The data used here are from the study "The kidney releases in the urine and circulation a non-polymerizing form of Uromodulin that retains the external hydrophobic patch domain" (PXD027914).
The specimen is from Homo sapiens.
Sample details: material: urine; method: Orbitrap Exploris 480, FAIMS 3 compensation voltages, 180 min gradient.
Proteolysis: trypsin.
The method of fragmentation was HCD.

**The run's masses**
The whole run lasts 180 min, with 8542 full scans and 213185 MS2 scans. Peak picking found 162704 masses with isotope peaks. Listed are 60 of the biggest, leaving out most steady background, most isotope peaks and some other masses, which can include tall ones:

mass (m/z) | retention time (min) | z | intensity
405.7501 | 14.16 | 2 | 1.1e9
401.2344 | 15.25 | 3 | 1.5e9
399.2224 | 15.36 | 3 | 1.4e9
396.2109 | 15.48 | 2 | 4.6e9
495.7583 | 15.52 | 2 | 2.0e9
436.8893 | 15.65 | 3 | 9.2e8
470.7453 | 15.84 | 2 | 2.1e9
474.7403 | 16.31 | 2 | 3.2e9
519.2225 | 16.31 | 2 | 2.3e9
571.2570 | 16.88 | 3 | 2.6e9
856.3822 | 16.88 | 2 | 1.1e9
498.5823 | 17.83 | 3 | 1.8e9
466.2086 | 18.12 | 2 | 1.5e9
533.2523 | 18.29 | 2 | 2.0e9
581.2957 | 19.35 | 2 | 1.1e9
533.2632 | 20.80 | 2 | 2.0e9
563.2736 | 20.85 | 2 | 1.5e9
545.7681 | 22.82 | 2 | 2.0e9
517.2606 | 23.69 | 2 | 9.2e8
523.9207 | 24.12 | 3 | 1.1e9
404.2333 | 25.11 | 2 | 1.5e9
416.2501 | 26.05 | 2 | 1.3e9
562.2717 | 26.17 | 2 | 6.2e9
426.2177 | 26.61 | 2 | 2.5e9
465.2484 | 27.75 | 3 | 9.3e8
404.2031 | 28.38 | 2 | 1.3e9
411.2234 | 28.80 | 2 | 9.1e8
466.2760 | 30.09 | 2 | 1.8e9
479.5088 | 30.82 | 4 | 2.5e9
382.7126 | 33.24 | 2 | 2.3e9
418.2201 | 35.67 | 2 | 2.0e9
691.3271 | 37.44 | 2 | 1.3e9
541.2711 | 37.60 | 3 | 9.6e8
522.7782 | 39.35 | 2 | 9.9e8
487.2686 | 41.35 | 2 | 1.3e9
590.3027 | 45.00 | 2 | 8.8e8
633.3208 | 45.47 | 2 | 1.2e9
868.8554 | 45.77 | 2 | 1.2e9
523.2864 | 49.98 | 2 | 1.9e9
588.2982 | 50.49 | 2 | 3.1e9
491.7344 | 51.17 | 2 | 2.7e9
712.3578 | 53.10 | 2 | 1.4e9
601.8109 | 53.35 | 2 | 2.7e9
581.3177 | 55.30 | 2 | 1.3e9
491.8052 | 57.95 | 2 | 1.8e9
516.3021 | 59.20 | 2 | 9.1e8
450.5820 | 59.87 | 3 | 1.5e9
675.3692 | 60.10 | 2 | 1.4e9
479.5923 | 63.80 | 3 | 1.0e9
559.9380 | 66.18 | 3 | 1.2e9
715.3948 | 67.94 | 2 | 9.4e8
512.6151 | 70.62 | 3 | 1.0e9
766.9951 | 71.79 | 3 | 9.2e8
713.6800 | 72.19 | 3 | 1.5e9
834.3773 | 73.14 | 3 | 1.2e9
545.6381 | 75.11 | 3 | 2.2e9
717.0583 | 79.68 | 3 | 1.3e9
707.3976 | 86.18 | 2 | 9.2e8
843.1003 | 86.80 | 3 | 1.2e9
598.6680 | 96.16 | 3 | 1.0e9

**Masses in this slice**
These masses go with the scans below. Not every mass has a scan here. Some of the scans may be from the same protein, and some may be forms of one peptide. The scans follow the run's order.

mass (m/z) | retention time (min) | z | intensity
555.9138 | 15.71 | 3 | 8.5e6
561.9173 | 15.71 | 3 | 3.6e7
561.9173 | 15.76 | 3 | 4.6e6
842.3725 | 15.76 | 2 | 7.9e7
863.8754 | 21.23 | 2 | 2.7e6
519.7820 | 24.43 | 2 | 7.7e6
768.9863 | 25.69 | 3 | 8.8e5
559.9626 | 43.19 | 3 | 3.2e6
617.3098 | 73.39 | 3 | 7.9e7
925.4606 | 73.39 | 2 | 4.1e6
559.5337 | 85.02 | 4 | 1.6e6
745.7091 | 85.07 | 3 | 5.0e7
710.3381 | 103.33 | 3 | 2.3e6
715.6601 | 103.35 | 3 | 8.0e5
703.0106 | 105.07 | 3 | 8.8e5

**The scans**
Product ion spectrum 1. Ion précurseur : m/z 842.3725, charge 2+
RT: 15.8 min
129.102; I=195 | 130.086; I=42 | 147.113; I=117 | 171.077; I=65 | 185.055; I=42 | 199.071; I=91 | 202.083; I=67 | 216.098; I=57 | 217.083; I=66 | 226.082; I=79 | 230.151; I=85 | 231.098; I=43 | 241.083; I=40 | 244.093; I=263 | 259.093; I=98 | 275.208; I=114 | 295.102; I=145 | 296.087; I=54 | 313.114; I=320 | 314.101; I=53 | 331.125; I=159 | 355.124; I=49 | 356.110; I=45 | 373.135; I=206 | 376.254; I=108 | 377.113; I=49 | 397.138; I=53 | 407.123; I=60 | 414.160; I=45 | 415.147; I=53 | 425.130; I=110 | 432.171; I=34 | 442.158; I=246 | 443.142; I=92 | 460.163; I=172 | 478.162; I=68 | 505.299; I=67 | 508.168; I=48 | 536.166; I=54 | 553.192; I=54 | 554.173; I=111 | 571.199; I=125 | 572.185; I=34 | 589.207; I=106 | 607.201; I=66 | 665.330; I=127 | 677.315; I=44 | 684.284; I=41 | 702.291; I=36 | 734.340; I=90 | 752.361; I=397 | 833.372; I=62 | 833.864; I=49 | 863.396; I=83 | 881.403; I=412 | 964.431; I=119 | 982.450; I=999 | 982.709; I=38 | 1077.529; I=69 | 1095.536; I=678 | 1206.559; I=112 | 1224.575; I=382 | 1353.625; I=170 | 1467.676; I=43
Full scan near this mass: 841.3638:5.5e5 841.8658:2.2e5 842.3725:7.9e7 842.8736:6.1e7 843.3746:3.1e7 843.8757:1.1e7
Fragment annotation:
147.113	y1
275.208	y2
376.254	y3
505.299	y4
665.330	y5
752.361	y6
881.403	y7
982.450	y8
1095.536	y9
1224.575	y10
1353.625	y11
677.315	y11 2+
1467.676	y12
734.340	y12 2+
217.083	b2
331.125	b3
460.163	b4
589.207	b5
702.291	b6
129.102	y1-H2O
130.086	y1-NH3
863.396	y7-H2O
964.431	y8-H2O
1077.529	y9-H2O
1206.559	y10-H2O
199.071	b2-H2O
313.114	b3-H2O
314.101	b3-NH3
442.158	b4-H2O
443.142	b4-NH3
571.199	b5-H2O
572.185	b5-NH3
684.284	b6-H2O
432.171	a4
833.372	p-H2O 2+
833.864	p-NH3 2+
202.083	int(SN)
216.098	int(NE-CO)
226.082	int(NE-H2O)
230.151	int(TK)
231.098	int(TE)
241.083	int(EE-H2O)
244.093	int(NE)
259.093	int(EE)
355.124	int(NEE-H2O)
373.135	int(NEE)
377.113	int(ESC(+57.02))
478.162	int(TESC(+57.02))
Matches: {"ESNEELTESC(+57.02)ETKK": 0.99}

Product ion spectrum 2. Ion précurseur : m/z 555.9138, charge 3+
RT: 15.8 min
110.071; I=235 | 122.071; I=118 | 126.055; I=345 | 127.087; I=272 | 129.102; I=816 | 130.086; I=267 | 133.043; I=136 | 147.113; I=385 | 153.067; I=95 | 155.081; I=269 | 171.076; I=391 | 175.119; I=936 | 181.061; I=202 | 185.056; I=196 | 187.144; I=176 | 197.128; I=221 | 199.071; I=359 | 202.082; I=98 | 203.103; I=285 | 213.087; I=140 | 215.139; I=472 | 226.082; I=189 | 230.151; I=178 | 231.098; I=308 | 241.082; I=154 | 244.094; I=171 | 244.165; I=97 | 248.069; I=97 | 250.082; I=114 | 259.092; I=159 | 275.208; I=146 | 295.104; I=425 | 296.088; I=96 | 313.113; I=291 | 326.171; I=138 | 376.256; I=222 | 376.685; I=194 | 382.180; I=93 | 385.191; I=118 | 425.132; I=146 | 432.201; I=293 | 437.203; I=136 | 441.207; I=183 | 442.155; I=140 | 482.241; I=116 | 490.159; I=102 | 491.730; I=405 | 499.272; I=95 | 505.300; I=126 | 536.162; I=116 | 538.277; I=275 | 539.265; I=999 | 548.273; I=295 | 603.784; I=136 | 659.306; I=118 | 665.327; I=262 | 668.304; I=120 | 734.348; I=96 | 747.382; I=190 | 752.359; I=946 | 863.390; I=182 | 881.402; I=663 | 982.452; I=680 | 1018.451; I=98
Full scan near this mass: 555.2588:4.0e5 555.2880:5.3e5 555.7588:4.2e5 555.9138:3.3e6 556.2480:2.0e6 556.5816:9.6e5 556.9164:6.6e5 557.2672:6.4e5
Fragment annotation:
147.113	y1
275.208	y2
376.256	y3
505.300	y4
665.327	y5
752.359	y6
376.685	y6 2+
881.402	y7
441.207	y7 2+
982.452	y8
491.730	y8 2+
548.273	y9 2+
603.784	y10 2+
668.304	y11 2+
129.102	y1-H2O
130.086	y1-NH3
734.348	y6-H2O
863.390	y7-H2O
432.201	y7-H2O 2+
539.265	y9-H2O 2+
659.306	y11-H2O 2+
199.071	b2-H2O
313.113	b3-H2O
442.155	b4-H2O
187.144	int(LT-CO)
197.128	int(LT-H2O)
202.082	int(SN)
203.103	int(TE-CO)
213.087	int(EE(-18.01)-CO)
215.139	int(LT)
226.082	int(NE-H2O)
230.151	int(TK)
231.098	int(TE)
241.082	int(EE(-18.01))
244.094	int(NE)
248.069	int(SC(+57.02))
326.171	int(E(-18.01)LT)
133.043	imm. C(cam)
Matches: {"ESNEE(-18.01)LTESC(+57.02)ETKK": 0.40, "ES(-18.01)NEELTESC(+57.02)ETKK": 0.25, "E(-18.01)SNEELTESC(+57.02)ETKK": 0.15, "ESNE(-18.01)ELTESC(+57.02)ETKK": 0.05}
These differ only in where the modification sits.

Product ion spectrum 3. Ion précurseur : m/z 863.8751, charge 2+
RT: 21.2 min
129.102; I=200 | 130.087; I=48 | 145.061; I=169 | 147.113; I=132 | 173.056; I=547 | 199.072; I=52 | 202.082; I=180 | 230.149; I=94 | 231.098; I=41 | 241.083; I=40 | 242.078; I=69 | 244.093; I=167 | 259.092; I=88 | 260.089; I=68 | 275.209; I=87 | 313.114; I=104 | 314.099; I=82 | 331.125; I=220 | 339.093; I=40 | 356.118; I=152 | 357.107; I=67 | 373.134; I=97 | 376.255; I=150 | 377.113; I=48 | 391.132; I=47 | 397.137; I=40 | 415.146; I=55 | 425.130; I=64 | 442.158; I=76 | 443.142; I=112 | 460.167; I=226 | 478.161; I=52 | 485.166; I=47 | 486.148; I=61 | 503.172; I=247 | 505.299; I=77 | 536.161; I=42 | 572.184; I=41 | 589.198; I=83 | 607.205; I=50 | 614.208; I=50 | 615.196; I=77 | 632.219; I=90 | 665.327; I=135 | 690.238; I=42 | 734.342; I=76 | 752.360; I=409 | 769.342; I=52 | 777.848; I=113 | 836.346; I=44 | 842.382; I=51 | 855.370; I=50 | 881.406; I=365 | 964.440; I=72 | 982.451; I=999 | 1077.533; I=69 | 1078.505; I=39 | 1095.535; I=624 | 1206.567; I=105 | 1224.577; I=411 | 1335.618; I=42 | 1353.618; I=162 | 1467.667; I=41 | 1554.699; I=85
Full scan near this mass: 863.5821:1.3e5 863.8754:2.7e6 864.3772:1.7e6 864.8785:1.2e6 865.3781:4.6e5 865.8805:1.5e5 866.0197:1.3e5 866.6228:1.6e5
Relative to scan 1, this peptide measures about 43.01 Da heavier. Shared peaks include that scan's y6, y7, y8, y9, y10, y11, y12 and y12 2+. Moved by the same mass: that scan's b2 to 260.089, b4 to 503.172, b5 to 632.219.
Fragment annotation:
147.113	y1
275.209	y2
376.255	y3
505.299	y4
665.327	y5
752.360	y6
881.406	y7
982.451	y8
1095.535	y9
1224.577	y10
1353.618	y11
1467.667	y12
734.342	y12 2+
1554.699	y13
777.848	y13 2+
173.056	b1
260.089	b2
503.172	b4
632.219	b5
129.102	y1-H2O
130.087	y1-NH3
964.440	y8-H2O
1077.533	y9-H2O
1078.505	y9-NH3
1206.567	y10-H2O
1335.618	y11-H2O
769.342	y13-NH3 2+
242.078	b2-H2O
356.118	b3-H2O
357.107	b3-NH3
485.166	b4-H2O
486.148	b4-NH3
614.208	b5-H2O
615.196	b5-NH3
145.061	a1
855.370	p-NH3 2+
202.082	int(SN)
230.149	int(TK)
231.098	int(TE)
241.083	int(EE-H2O)
244.093	int(NE)
259.092	int(EE)
313.114	int(SNE-H2O)
331.125	int(SNE)
373.134	int(NEE)
377.113	int(ESC(+57.02))
391.132	int(C(+57.02)ET)
460.167	int(SNEE)
478.161	int(TESC(+57.02))
Matches: {"(+43.01)-ESNEELTESC(+57.02)ETKK": 0.90}

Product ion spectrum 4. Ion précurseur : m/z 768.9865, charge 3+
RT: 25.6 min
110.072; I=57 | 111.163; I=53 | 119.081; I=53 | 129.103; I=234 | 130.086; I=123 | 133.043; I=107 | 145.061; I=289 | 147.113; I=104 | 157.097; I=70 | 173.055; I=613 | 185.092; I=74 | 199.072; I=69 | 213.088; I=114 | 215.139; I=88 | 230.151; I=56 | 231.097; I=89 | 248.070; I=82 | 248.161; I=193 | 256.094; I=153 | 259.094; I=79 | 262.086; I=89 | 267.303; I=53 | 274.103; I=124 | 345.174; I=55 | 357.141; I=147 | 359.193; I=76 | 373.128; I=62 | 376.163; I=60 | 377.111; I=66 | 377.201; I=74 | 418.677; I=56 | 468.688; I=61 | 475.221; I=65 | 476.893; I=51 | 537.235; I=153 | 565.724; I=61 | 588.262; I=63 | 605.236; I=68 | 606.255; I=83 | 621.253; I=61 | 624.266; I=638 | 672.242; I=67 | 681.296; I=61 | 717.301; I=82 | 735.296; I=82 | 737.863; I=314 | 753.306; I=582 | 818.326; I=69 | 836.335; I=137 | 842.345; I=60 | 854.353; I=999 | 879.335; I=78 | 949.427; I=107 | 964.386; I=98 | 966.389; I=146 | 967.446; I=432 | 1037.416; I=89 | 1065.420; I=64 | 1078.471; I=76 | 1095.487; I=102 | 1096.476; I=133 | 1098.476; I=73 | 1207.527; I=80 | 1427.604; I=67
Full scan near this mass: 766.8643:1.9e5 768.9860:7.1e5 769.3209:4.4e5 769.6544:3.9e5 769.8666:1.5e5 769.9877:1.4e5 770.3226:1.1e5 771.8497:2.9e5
Fragment annotation:
147.113	y1
248.161	y2
377.201	y3
537.235	y4
624.266	y5
753.306	y6
854.353	y7
967.446	y8
1096.476	y9
173.055	b1
274.103	b2
879.335	b7
966.389	b8
605.236	b10 2+
129.103	y1-H2O
130.086	y1-NH3
230.151	y2-H2O
359.193	y3-H2O
606.255	y5-H2O
735.296	y6-H2O
836.335	y7-H2O
418.677	y7-H2O 2+
949.427	y8-H2O
475.221	y8-H2O 2+
1078.471	y9-H2O
1207.527	y10-H2O
256.094	b2-H2O
357.141	b3-H2O
717.301	b12-H2O 2+
145.061	a1
213.088	int(TE-H2O)
215.139	int(LT)
231.097	int(TE)
248.070	int(C(+57.02)S)
259.094	int(EE)
262.086	int(TC(+57.02))
345.174	int(SKE)
376.163	int(C(+57.02)SK)
377.111	int(ESC(+57.02))
133.043	imm. C(cam)
Matches: {"(+43.01)-ETTC(+57.02)SKESNEELTESC(+57.02)ETK": 0.90}

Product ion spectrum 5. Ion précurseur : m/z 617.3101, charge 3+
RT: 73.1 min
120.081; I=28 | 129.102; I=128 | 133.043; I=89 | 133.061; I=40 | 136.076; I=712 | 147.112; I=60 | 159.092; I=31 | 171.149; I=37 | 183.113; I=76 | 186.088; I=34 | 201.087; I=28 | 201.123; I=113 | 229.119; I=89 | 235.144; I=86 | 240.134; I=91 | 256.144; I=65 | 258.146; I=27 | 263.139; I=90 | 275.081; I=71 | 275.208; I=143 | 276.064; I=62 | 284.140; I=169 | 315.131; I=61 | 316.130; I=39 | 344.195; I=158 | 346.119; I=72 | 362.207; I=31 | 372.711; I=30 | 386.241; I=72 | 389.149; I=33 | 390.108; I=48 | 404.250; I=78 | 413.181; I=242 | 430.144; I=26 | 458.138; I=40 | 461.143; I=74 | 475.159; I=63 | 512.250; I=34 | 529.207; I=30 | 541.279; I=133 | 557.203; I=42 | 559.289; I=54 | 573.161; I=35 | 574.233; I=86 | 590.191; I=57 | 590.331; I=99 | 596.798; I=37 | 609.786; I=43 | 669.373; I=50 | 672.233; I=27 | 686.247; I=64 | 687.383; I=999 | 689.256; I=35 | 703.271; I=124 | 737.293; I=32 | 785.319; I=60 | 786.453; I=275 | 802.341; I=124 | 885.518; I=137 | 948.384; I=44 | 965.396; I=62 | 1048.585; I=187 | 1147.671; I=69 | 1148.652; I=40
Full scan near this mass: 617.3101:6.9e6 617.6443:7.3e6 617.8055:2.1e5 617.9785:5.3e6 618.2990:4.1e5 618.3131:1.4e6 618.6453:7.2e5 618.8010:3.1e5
Fragment annotation:
147.112	y1
275.208	y2
404.250	y3
590.331	y4
687.383	y5
344.195	y5 2+
786.453	y6
885.518	y7
1048.585	y8
229.119	b2
389.149	b3
574.233	b5
703.271	b6
802.341	b7
965.396	b8
129.102	y1-H2O
386.241	y3-H2O
669.373	y5-H2O
557.203	b5-NH3
686.247	b6-NH3
785.319	b7-NH3
948.384	b8-NH3
201.123	a2
186.088	int(NA)
201.087	int(AE)
235.144	int(VY-CO)
240.134	int(EK-H2O)
256.144	int(PW-CO)
258.146	int(EK)
263.139	int(VY)
275.081	int(C(+57.02)N)
276.064	int(DC(+57.02))
284.140	int(PW)
315.131	int(NAE)
316.130	int(WE)
346.119	int(C(+57.02)NA)
362.207	int(VYV)
390.108	int(DC(+57.02)N)
413.181	int(PWE)
461.143	int(DC(+57.02)NA)
475.159	int(C(+57.02)NAE)
512.250	int(VPWE)
541.279	int(PWEK)
133.043	imm. C(cam)
136.076	imm. Y
159.092	imm. W
Matches: {"LDC(+57.02)NAEVYVVPWEKK": 0.99}

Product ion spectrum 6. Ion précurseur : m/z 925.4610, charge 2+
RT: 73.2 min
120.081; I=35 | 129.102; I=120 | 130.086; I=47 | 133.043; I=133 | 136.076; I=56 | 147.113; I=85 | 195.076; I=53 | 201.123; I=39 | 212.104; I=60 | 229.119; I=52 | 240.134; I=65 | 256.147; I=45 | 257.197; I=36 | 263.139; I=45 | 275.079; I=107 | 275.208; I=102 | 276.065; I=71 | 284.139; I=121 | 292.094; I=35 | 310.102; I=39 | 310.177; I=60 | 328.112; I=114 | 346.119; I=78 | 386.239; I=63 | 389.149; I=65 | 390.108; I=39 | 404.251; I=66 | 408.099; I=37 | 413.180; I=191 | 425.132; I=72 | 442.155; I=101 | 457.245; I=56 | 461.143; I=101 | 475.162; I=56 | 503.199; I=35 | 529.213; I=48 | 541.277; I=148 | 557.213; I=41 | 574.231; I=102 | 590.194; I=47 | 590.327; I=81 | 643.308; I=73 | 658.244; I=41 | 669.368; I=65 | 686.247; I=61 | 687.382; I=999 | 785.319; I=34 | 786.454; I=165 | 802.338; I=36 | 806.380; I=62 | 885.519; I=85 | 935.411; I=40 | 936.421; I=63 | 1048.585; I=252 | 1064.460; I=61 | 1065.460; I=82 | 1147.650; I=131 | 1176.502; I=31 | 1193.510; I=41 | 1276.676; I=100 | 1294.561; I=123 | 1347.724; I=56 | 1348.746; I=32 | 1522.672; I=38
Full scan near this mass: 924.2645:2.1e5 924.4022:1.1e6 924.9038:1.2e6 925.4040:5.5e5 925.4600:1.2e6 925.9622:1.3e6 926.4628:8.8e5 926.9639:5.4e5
The same neutral mass as scan 5, at another charge and at about the same time. The peaks in common include that scan's y1, y2, y3, y4, y5, y6, y7 and y8.
Fragment annotation:
147.113	y1
275.208	y2
404.251	y3
590.327	y4
687.382	y5
786.454	y6
885.519	y7
1048.585	y8
1147.650	y9
1276.676	y10
1347.724	y11
229.119	b2
389.149	b3
503.199	b4
574.231	b5
802.338	b7
1064.460	b9
129.102	y1-H2O
130.086	y1-NH3
257.197	y2-H2O
386.239	y3-H2O
669.368	y5-H2O
686.247	b6-NH3
785.319	b7-NH3
201.123	a2
263.139	int(VY)
275.079	int(C(+57.02)N)
276.065	int(DC(+57.02))
284.139	int(PW)
346.119	int(C(+57.02)NA)
390.108	int(DC(+57.02)N)
413.180	int(PWE)
461.143	int(DC(+57.02)NA)
475.162	int(C(+57.02)NAE)
541.277	int(PWEK)
133.043	imm. C(cam)
136.076	imm. Y
Matches: {"LDC(+57.02)NAEVYVVPWEKK": 0.99}

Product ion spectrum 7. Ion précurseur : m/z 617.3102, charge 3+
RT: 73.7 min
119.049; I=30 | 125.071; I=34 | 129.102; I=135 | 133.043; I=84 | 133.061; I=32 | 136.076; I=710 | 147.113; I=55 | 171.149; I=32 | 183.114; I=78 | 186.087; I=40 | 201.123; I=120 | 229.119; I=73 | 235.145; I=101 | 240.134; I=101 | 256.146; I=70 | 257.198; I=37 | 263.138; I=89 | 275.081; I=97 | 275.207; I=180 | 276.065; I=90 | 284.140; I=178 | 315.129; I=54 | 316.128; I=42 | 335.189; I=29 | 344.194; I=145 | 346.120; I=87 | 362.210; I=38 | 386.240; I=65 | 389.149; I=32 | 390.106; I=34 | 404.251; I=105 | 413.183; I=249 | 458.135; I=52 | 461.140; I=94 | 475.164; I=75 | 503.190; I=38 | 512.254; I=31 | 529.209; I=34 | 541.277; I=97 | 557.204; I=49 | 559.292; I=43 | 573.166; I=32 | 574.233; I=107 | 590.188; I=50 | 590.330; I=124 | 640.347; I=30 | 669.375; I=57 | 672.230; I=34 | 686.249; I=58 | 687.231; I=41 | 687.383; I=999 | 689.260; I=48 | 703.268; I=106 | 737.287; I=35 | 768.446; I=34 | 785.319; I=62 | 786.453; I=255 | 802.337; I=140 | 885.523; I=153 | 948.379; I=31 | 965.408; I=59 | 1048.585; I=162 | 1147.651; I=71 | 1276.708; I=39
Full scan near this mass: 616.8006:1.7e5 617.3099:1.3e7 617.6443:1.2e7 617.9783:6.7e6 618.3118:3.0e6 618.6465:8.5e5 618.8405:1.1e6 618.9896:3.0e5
The same precursor as scan 5. Shared peaks include that scan's y2, y3, y4, y5, y5 2+, y6, y7 and y8.
Fragment annotation:
147.113	y1
275.207	y2
404.251	y3
590.330	y4
687.383	y5
344.194	y5 2+
786.453	y6
885.523	y7
1048.585	y8
1147.651	y9
1276.708	y10
541.277	y13 3+
229.119	b2
389.149	b3
503.190	b4
574.233	b5
703.268	b6
802.337	b7
965.408	b8
129.102	y1-H2O
257.198	y2-H2O
386.240	y3-H2O
669.375	y5-H2O
335.189	y5-H2O 2+
768.446	y6-H2O
557.204	b5-NH3
686.249	b6-NH3
785.319	b7-NH3
948.379	b8-NH3
201.123	a2
186.087	int(NA)
235.145	int(VY-CO)
256.146	int(PW-CO)
263.138	int(VY)
275.081	int(C(+57.02)N)
276.065	int(DC(+57.02))
284.140	int(PW)
315.129	int(NAE)
316.128	int(WE)
346.120	int(C(+57.02)NA)
362.210	int(VYV)
390.106	int(DC(+57.02)N)
413.183	int(PWE)
475.164	int(C(+57.02)NAE)
512.254	int(VPWE)
133.043	imm. C(cam)
136.076	imm. Y
Matches: {"LDC(+57.02)NAEVYVVPWEKK": 0.99}

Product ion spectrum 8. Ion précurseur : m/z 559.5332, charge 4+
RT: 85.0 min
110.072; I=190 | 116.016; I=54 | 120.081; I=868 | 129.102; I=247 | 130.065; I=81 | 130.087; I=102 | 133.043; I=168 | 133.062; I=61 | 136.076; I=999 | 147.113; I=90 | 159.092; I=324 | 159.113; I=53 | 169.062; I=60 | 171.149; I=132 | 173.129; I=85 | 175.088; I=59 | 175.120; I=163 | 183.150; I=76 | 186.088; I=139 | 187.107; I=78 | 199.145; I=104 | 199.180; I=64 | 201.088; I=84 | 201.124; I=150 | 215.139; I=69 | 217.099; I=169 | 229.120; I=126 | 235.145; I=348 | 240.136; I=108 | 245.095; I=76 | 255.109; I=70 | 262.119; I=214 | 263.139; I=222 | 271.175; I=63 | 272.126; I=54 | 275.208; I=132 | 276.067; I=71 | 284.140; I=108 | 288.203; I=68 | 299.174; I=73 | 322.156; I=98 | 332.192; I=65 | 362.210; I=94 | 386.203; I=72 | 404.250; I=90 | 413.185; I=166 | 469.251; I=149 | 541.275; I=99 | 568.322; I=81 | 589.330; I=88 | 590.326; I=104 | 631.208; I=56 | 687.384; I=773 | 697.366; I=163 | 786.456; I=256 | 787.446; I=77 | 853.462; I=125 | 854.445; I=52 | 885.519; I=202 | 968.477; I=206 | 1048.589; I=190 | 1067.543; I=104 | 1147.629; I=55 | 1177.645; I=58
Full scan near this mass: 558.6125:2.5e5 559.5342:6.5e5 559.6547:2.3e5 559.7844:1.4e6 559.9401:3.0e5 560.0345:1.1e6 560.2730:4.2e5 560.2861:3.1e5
Relative to scan 7, this peptide measures about 385.19 Da heavier. Shared peaks include scan 7's y2, y3, y4, y5, y6, y7, y8 and y13 3+.
Fragment annotation:
147.113	y1
275.208	y2
404.250	y3
590.326	y4
687.384	y5
786.456	y6
885.519	y7
1048.589	y8
541.275	y13 3+
299.174	b3
386.203	b4
129.102	y1-H2O
130.087	y1-NH3
271.175	a3
362.210	int(VYV)
413.185	int(PWE)
133.043	imm. C(cam)
136.076	imm. Y
159.092	imm. W
Matches: {"LGQSLDC(+57.02)NAEVYVVPWEKK": 0.99}
Probable co-eluting peptide: FNWYVDGVEVHNAK (3+, m/z 559.94): b2 262.119, y3 332.192, y4 469.251, y5 568.322, y6 697.366, y9 968.477, y10 1067.543

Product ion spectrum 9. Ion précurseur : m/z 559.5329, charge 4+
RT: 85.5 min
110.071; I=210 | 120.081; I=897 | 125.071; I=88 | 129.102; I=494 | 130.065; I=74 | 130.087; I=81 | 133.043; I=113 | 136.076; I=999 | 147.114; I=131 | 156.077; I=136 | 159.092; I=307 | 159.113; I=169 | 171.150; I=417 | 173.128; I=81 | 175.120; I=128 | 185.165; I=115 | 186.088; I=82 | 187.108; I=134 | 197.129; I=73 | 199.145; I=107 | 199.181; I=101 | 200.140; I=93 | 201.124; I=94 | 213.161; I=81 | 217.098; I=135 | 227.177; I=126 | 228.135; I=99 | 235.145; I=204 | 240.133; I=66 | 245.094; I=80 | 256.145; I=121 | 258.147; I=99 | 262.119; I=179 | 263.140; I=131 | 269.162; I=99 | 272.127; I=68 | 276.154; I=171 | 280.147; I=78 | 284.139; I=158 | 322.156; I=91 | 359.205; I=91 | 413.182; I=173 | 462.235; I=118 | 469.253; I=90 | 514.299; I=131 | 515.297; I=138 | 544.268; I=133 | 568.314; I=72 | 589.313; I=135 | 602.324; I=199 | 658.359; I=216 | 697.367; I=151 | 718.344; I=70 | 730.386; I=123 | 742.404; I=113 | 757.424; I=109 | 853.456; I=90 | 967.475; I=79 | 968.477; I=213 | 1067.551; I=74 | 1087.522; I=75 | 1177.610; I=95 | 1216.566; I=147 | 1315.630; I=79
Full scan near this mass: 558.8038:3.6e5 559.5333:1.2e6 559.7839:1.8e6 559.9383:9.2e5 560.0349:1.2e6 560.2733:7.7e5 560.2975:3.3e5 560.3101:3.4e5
Fragment annotation:
147.114	y1
276.154	y2
462.235	y3
280.147	y4 2+
658.359	y5
757.424	y6
514.299	b5
742.404	b7
1087.522	b10
544.268	b10 2+
1216.566	b11
1315.630	b12
129.102	y1-H2O
130.087	y1-NH3
258.147	y2-H2O
413.182	int(PWE)
133.043	imm. C(cam)
136.076	imm. Y
159.092	imm. W
Matches: {"KLGQSLDC(+57.02)NAEVYVVPWEK": 0.99}
Probable co-eluting peptide: FNWYVDGVEVHNAK (3+, m/z 559.94): b2 262.119, y4 469.253, y6 697.367, y8 853.456, y9 968.477, y10 1067.551

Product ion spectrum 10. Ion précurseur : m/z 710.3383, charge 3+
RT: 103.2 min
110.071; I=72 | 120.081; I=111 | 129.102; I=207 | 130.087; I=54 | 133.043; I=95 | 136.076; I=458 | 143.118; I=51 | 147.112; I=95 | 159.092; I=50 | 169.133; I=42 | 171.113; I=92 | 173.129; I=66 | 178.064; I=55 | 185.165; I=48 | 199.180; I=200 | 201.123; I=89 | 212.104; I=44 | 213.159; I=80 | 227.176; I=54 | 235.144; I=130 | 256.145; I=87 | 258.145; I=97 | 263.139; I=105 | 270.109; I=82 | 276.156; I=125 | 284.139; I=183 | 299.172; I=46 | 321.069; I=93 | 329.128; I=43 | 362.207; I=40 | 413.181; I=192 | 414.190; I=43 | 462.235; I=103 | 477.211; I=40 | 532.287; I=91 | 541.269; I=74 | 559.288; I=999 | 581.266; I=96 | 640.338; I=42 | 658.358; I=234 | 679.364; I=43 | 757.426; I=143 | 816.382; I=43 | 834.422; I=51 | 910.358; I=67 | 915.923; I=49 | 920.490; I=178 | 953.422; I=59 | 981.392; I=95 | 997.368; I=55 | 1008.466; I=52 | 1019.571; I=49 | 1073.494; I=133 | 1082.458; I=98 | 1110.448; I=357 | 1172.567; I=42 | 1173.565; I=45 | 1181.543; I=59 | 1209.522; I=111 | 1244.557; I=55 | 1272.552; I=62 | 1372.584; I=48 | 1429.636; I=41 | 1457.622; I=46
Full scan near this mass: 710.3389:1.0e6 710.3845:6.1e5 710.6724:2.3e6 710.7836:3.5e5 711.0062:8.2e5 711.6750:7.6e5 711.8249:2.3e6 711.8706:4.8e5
Compared with scan 9, this peptide measures about 106.11 Da lighter. The peaks in common include scan 9's y1, y2, y3, y5 and y6. Shifted by that mass: scan 9's b11 to 1110.448 (b10 here), b12 to 1209.522 (b11 here).
Fragment annotation:
147.112	y1
276.156	y2
462.235	y3
559.288	y4
658.358	y5
757.426	y6
920.490	y7
915.923	y15 2+
1008.466	y17 2+
171.113	b2
299.172	b3
1110.448	b10
1209.522	b11
1372.584	b12
129.102	y1-H2O
130.087	y1-NH3
258.145	y2-H2O
143.118	a2
1082.458	a10
173.129	int(SL-CO)
201.123	int(SL)
235.144	int(VY-CO)
256.145	int(PW-CO)
263.139	int(VY)
284.139	int(PW)
362.207	int(VYV)
413.181	int(PWE)
133.043	imm. C(cam)
136.076	imm. Y
159.092	imm. W
Matches: {"LGQSLDC(+57.02)NAEVYVVPWEK, carrying a sodium ion in place of a proton (+21.982 Da) at an undetermined site": 0.90}

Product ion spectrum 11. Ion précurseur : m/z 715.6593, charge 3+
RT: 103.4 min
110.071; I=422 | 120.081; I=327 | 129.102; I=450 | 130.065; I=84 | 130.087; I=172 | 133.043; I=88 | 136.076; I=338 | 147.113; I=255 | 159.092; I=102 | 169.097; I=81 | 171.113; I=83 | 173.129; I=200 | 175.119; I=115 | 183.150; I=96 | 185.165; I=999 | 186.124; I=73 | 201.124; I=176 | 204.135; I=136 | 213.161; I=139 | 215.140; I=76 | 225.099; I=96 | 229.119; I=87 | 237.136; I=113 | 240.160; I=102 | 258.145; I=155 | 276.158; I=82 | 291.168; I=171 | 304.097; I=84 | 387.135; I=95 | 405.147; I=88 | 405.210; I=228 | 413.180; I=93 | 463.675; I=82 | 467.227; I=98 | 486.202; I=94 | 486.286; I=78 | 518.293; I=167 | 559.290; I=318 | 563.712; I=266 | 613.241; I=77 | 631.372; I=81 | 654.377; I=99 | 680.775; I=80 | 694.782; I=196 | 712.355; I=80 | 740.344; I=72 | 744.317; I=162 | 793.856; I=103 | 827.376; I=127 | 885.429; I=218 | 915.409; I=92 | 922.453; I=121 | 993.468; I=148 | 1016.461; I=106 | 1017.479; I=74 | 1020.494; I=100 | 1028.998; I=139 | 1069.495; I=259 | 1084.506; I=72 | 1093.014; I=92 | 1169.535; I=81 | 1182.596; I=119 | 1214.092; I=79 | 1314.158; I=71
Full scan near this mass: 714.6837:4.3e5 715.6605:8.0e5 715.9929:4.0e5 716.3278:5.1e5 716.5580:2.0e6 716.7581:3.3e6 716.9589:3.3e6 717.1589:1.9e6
Fragment annotation:
147.113	y1
276.158	y2
559.290	y4
1016.461	y17 2+
171.113	b2
129.102	y1-H2O
130.087	y1-NH3
258.145	y2-H2O
133.043	imm. C(cam)
136.076	imm. Y
159.092	imm. W
Matches: {"LGQSLDC(+57.02)NAEVYVVPWEK with a calcium ion in place of two protons (+37.947 Da); the site is not settled": 0.40}

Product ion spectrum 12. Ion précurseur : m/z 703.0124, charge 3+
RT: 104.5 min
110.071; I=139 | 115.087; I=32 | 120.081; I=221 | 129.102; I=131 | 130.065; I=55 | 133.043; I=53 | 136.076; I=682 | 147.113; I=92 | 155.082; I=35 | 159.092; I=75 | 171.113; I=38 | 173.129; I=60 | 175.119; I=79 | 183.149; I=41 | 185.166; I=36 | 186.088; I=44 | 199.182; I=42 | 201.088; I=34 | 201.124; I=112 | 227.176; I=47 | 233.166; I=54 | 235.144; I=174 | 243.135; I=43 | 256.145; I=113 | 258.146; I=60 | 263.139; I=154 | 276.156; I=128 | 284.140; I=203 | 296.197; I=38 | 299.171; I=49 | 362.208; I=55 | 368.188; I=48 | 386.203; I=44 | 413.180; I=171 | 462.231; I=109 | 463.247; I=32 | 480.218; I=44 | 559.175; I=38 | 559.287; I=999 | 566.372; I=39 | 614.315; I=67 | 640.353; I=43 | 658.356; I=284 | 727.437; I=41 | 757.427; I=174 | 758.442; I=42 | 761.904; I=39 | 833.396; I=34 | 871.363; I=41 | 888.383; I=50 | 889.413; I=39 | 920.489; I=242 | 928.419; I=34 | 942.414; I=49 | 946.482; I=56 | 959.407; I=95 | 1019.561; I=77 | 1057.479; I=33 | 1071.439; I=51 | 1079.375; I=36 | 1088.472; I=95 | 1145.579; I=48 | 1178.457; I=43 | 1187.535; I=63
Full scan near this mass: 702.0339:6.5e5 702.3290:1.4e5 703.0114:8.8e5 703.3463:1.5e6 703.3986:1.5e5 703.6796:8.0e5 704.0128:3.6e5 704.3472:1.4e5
Relative to scan 10, this peptide measures about 21.98 Da lighter. Shared peaks include that scan's b3, y1, y2, y3, y4, y5, y6 and y7. Shifted by that mass: that scan's b10 to 1088.472, b11 to 1187.535.
Fragment annotation:
147.113	y1
276.156	y2
462.231	y3
559.287	y4
658.356	y5
757.427	y6
920.489	y7
1019.561	y8
171.113	b2
299.171	b3
386.203	b4
614.315	b6
888.383	b8
1088.472	b10
1187.535	b11
129.102	y1-H2O
258.146	y2-H2O
368.188	b4-H2O
871.363	b8-NH3
1071.439	b10-NH3
173.129	int(SL-CO)
186.088	int(GQ)
201.088	int(AE)
201.124	int(SL)
235.144	int(VY-CO)
256.145	int(PW-CO)
263.139	int(VY)
284.140	int(PW)
296.197	int(VVP)
362.208	int(VYV)
413.180	int(PWE)
133.043	imm. C(cam)
136.076	imm. Y
159.092	imm. W
Matches: {"LGQSLDC(+57.02)NAEVYVVPWEK": 0.99}

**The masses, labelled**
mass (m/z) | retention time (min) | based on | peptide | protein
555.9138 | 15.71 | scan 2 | ESNEE(-18.01)LTESC(+57.02)ETKK (site uncertain) | KNG1
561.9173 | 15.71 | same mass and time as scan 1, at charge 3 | ESNEELTESC(+57.02)ETKK | KNG1
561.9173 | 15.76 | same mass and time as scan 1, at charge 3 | ESNEELTESC(+57.02)ETKK | KNG1
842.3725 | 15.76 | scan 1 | ESNEELTESC(+57.02)ETKK | KNG1
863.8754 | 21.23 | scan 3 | (+43.01)-ESNEELTESC(+57.02)ETKK | KNG1
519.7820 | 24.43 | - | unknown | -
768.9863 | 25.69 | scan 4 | (+43.01)-ETTC(+57.02)SKESNEELTESC(+57.02)ETK | KNG1
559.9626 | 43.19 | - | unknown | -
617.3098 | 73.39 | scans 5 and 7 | LDC(+57.02)NAEVYVVPWEKK | KNG1
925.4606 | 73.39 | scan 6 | LDC(+57.02)NAEVYVVPWEKK | KNG1
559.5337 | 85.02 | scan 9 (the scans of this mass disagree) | KLGQSLDC(+57.02)NAEVYVVPWEK | KNG1
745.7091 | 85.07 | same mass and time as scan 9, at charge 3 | KLGQSLDC(+57.02)NAEVYVVPWEK | KNG1
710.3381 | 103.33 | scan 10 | LGQSLDC(+57.02)NAEVYVVPWEK plus a sodium ion in place of a proton (+21.982 Da), site not determined | KNG1
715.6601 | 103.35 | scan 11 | LGQSLDC(+57.02)NAEVYVVPWEK plus a calcium ion in place of two protons (+37.947 Da), site not determined (only a guess) | KNG1, if the peptide is right
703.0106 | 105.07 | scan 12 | LGQSLDC(+57.02)NAEVYVVPWEK | KNG1

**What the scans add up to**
- Scans 1, 2, 3, 4, 5, 6, 7, 8, 9, 10 and 12: 6 peptides of Kininogen-1 (KNG1, P01042). These scans cover residues 325-363 of its 644 residues. Scan 11 may belong here too.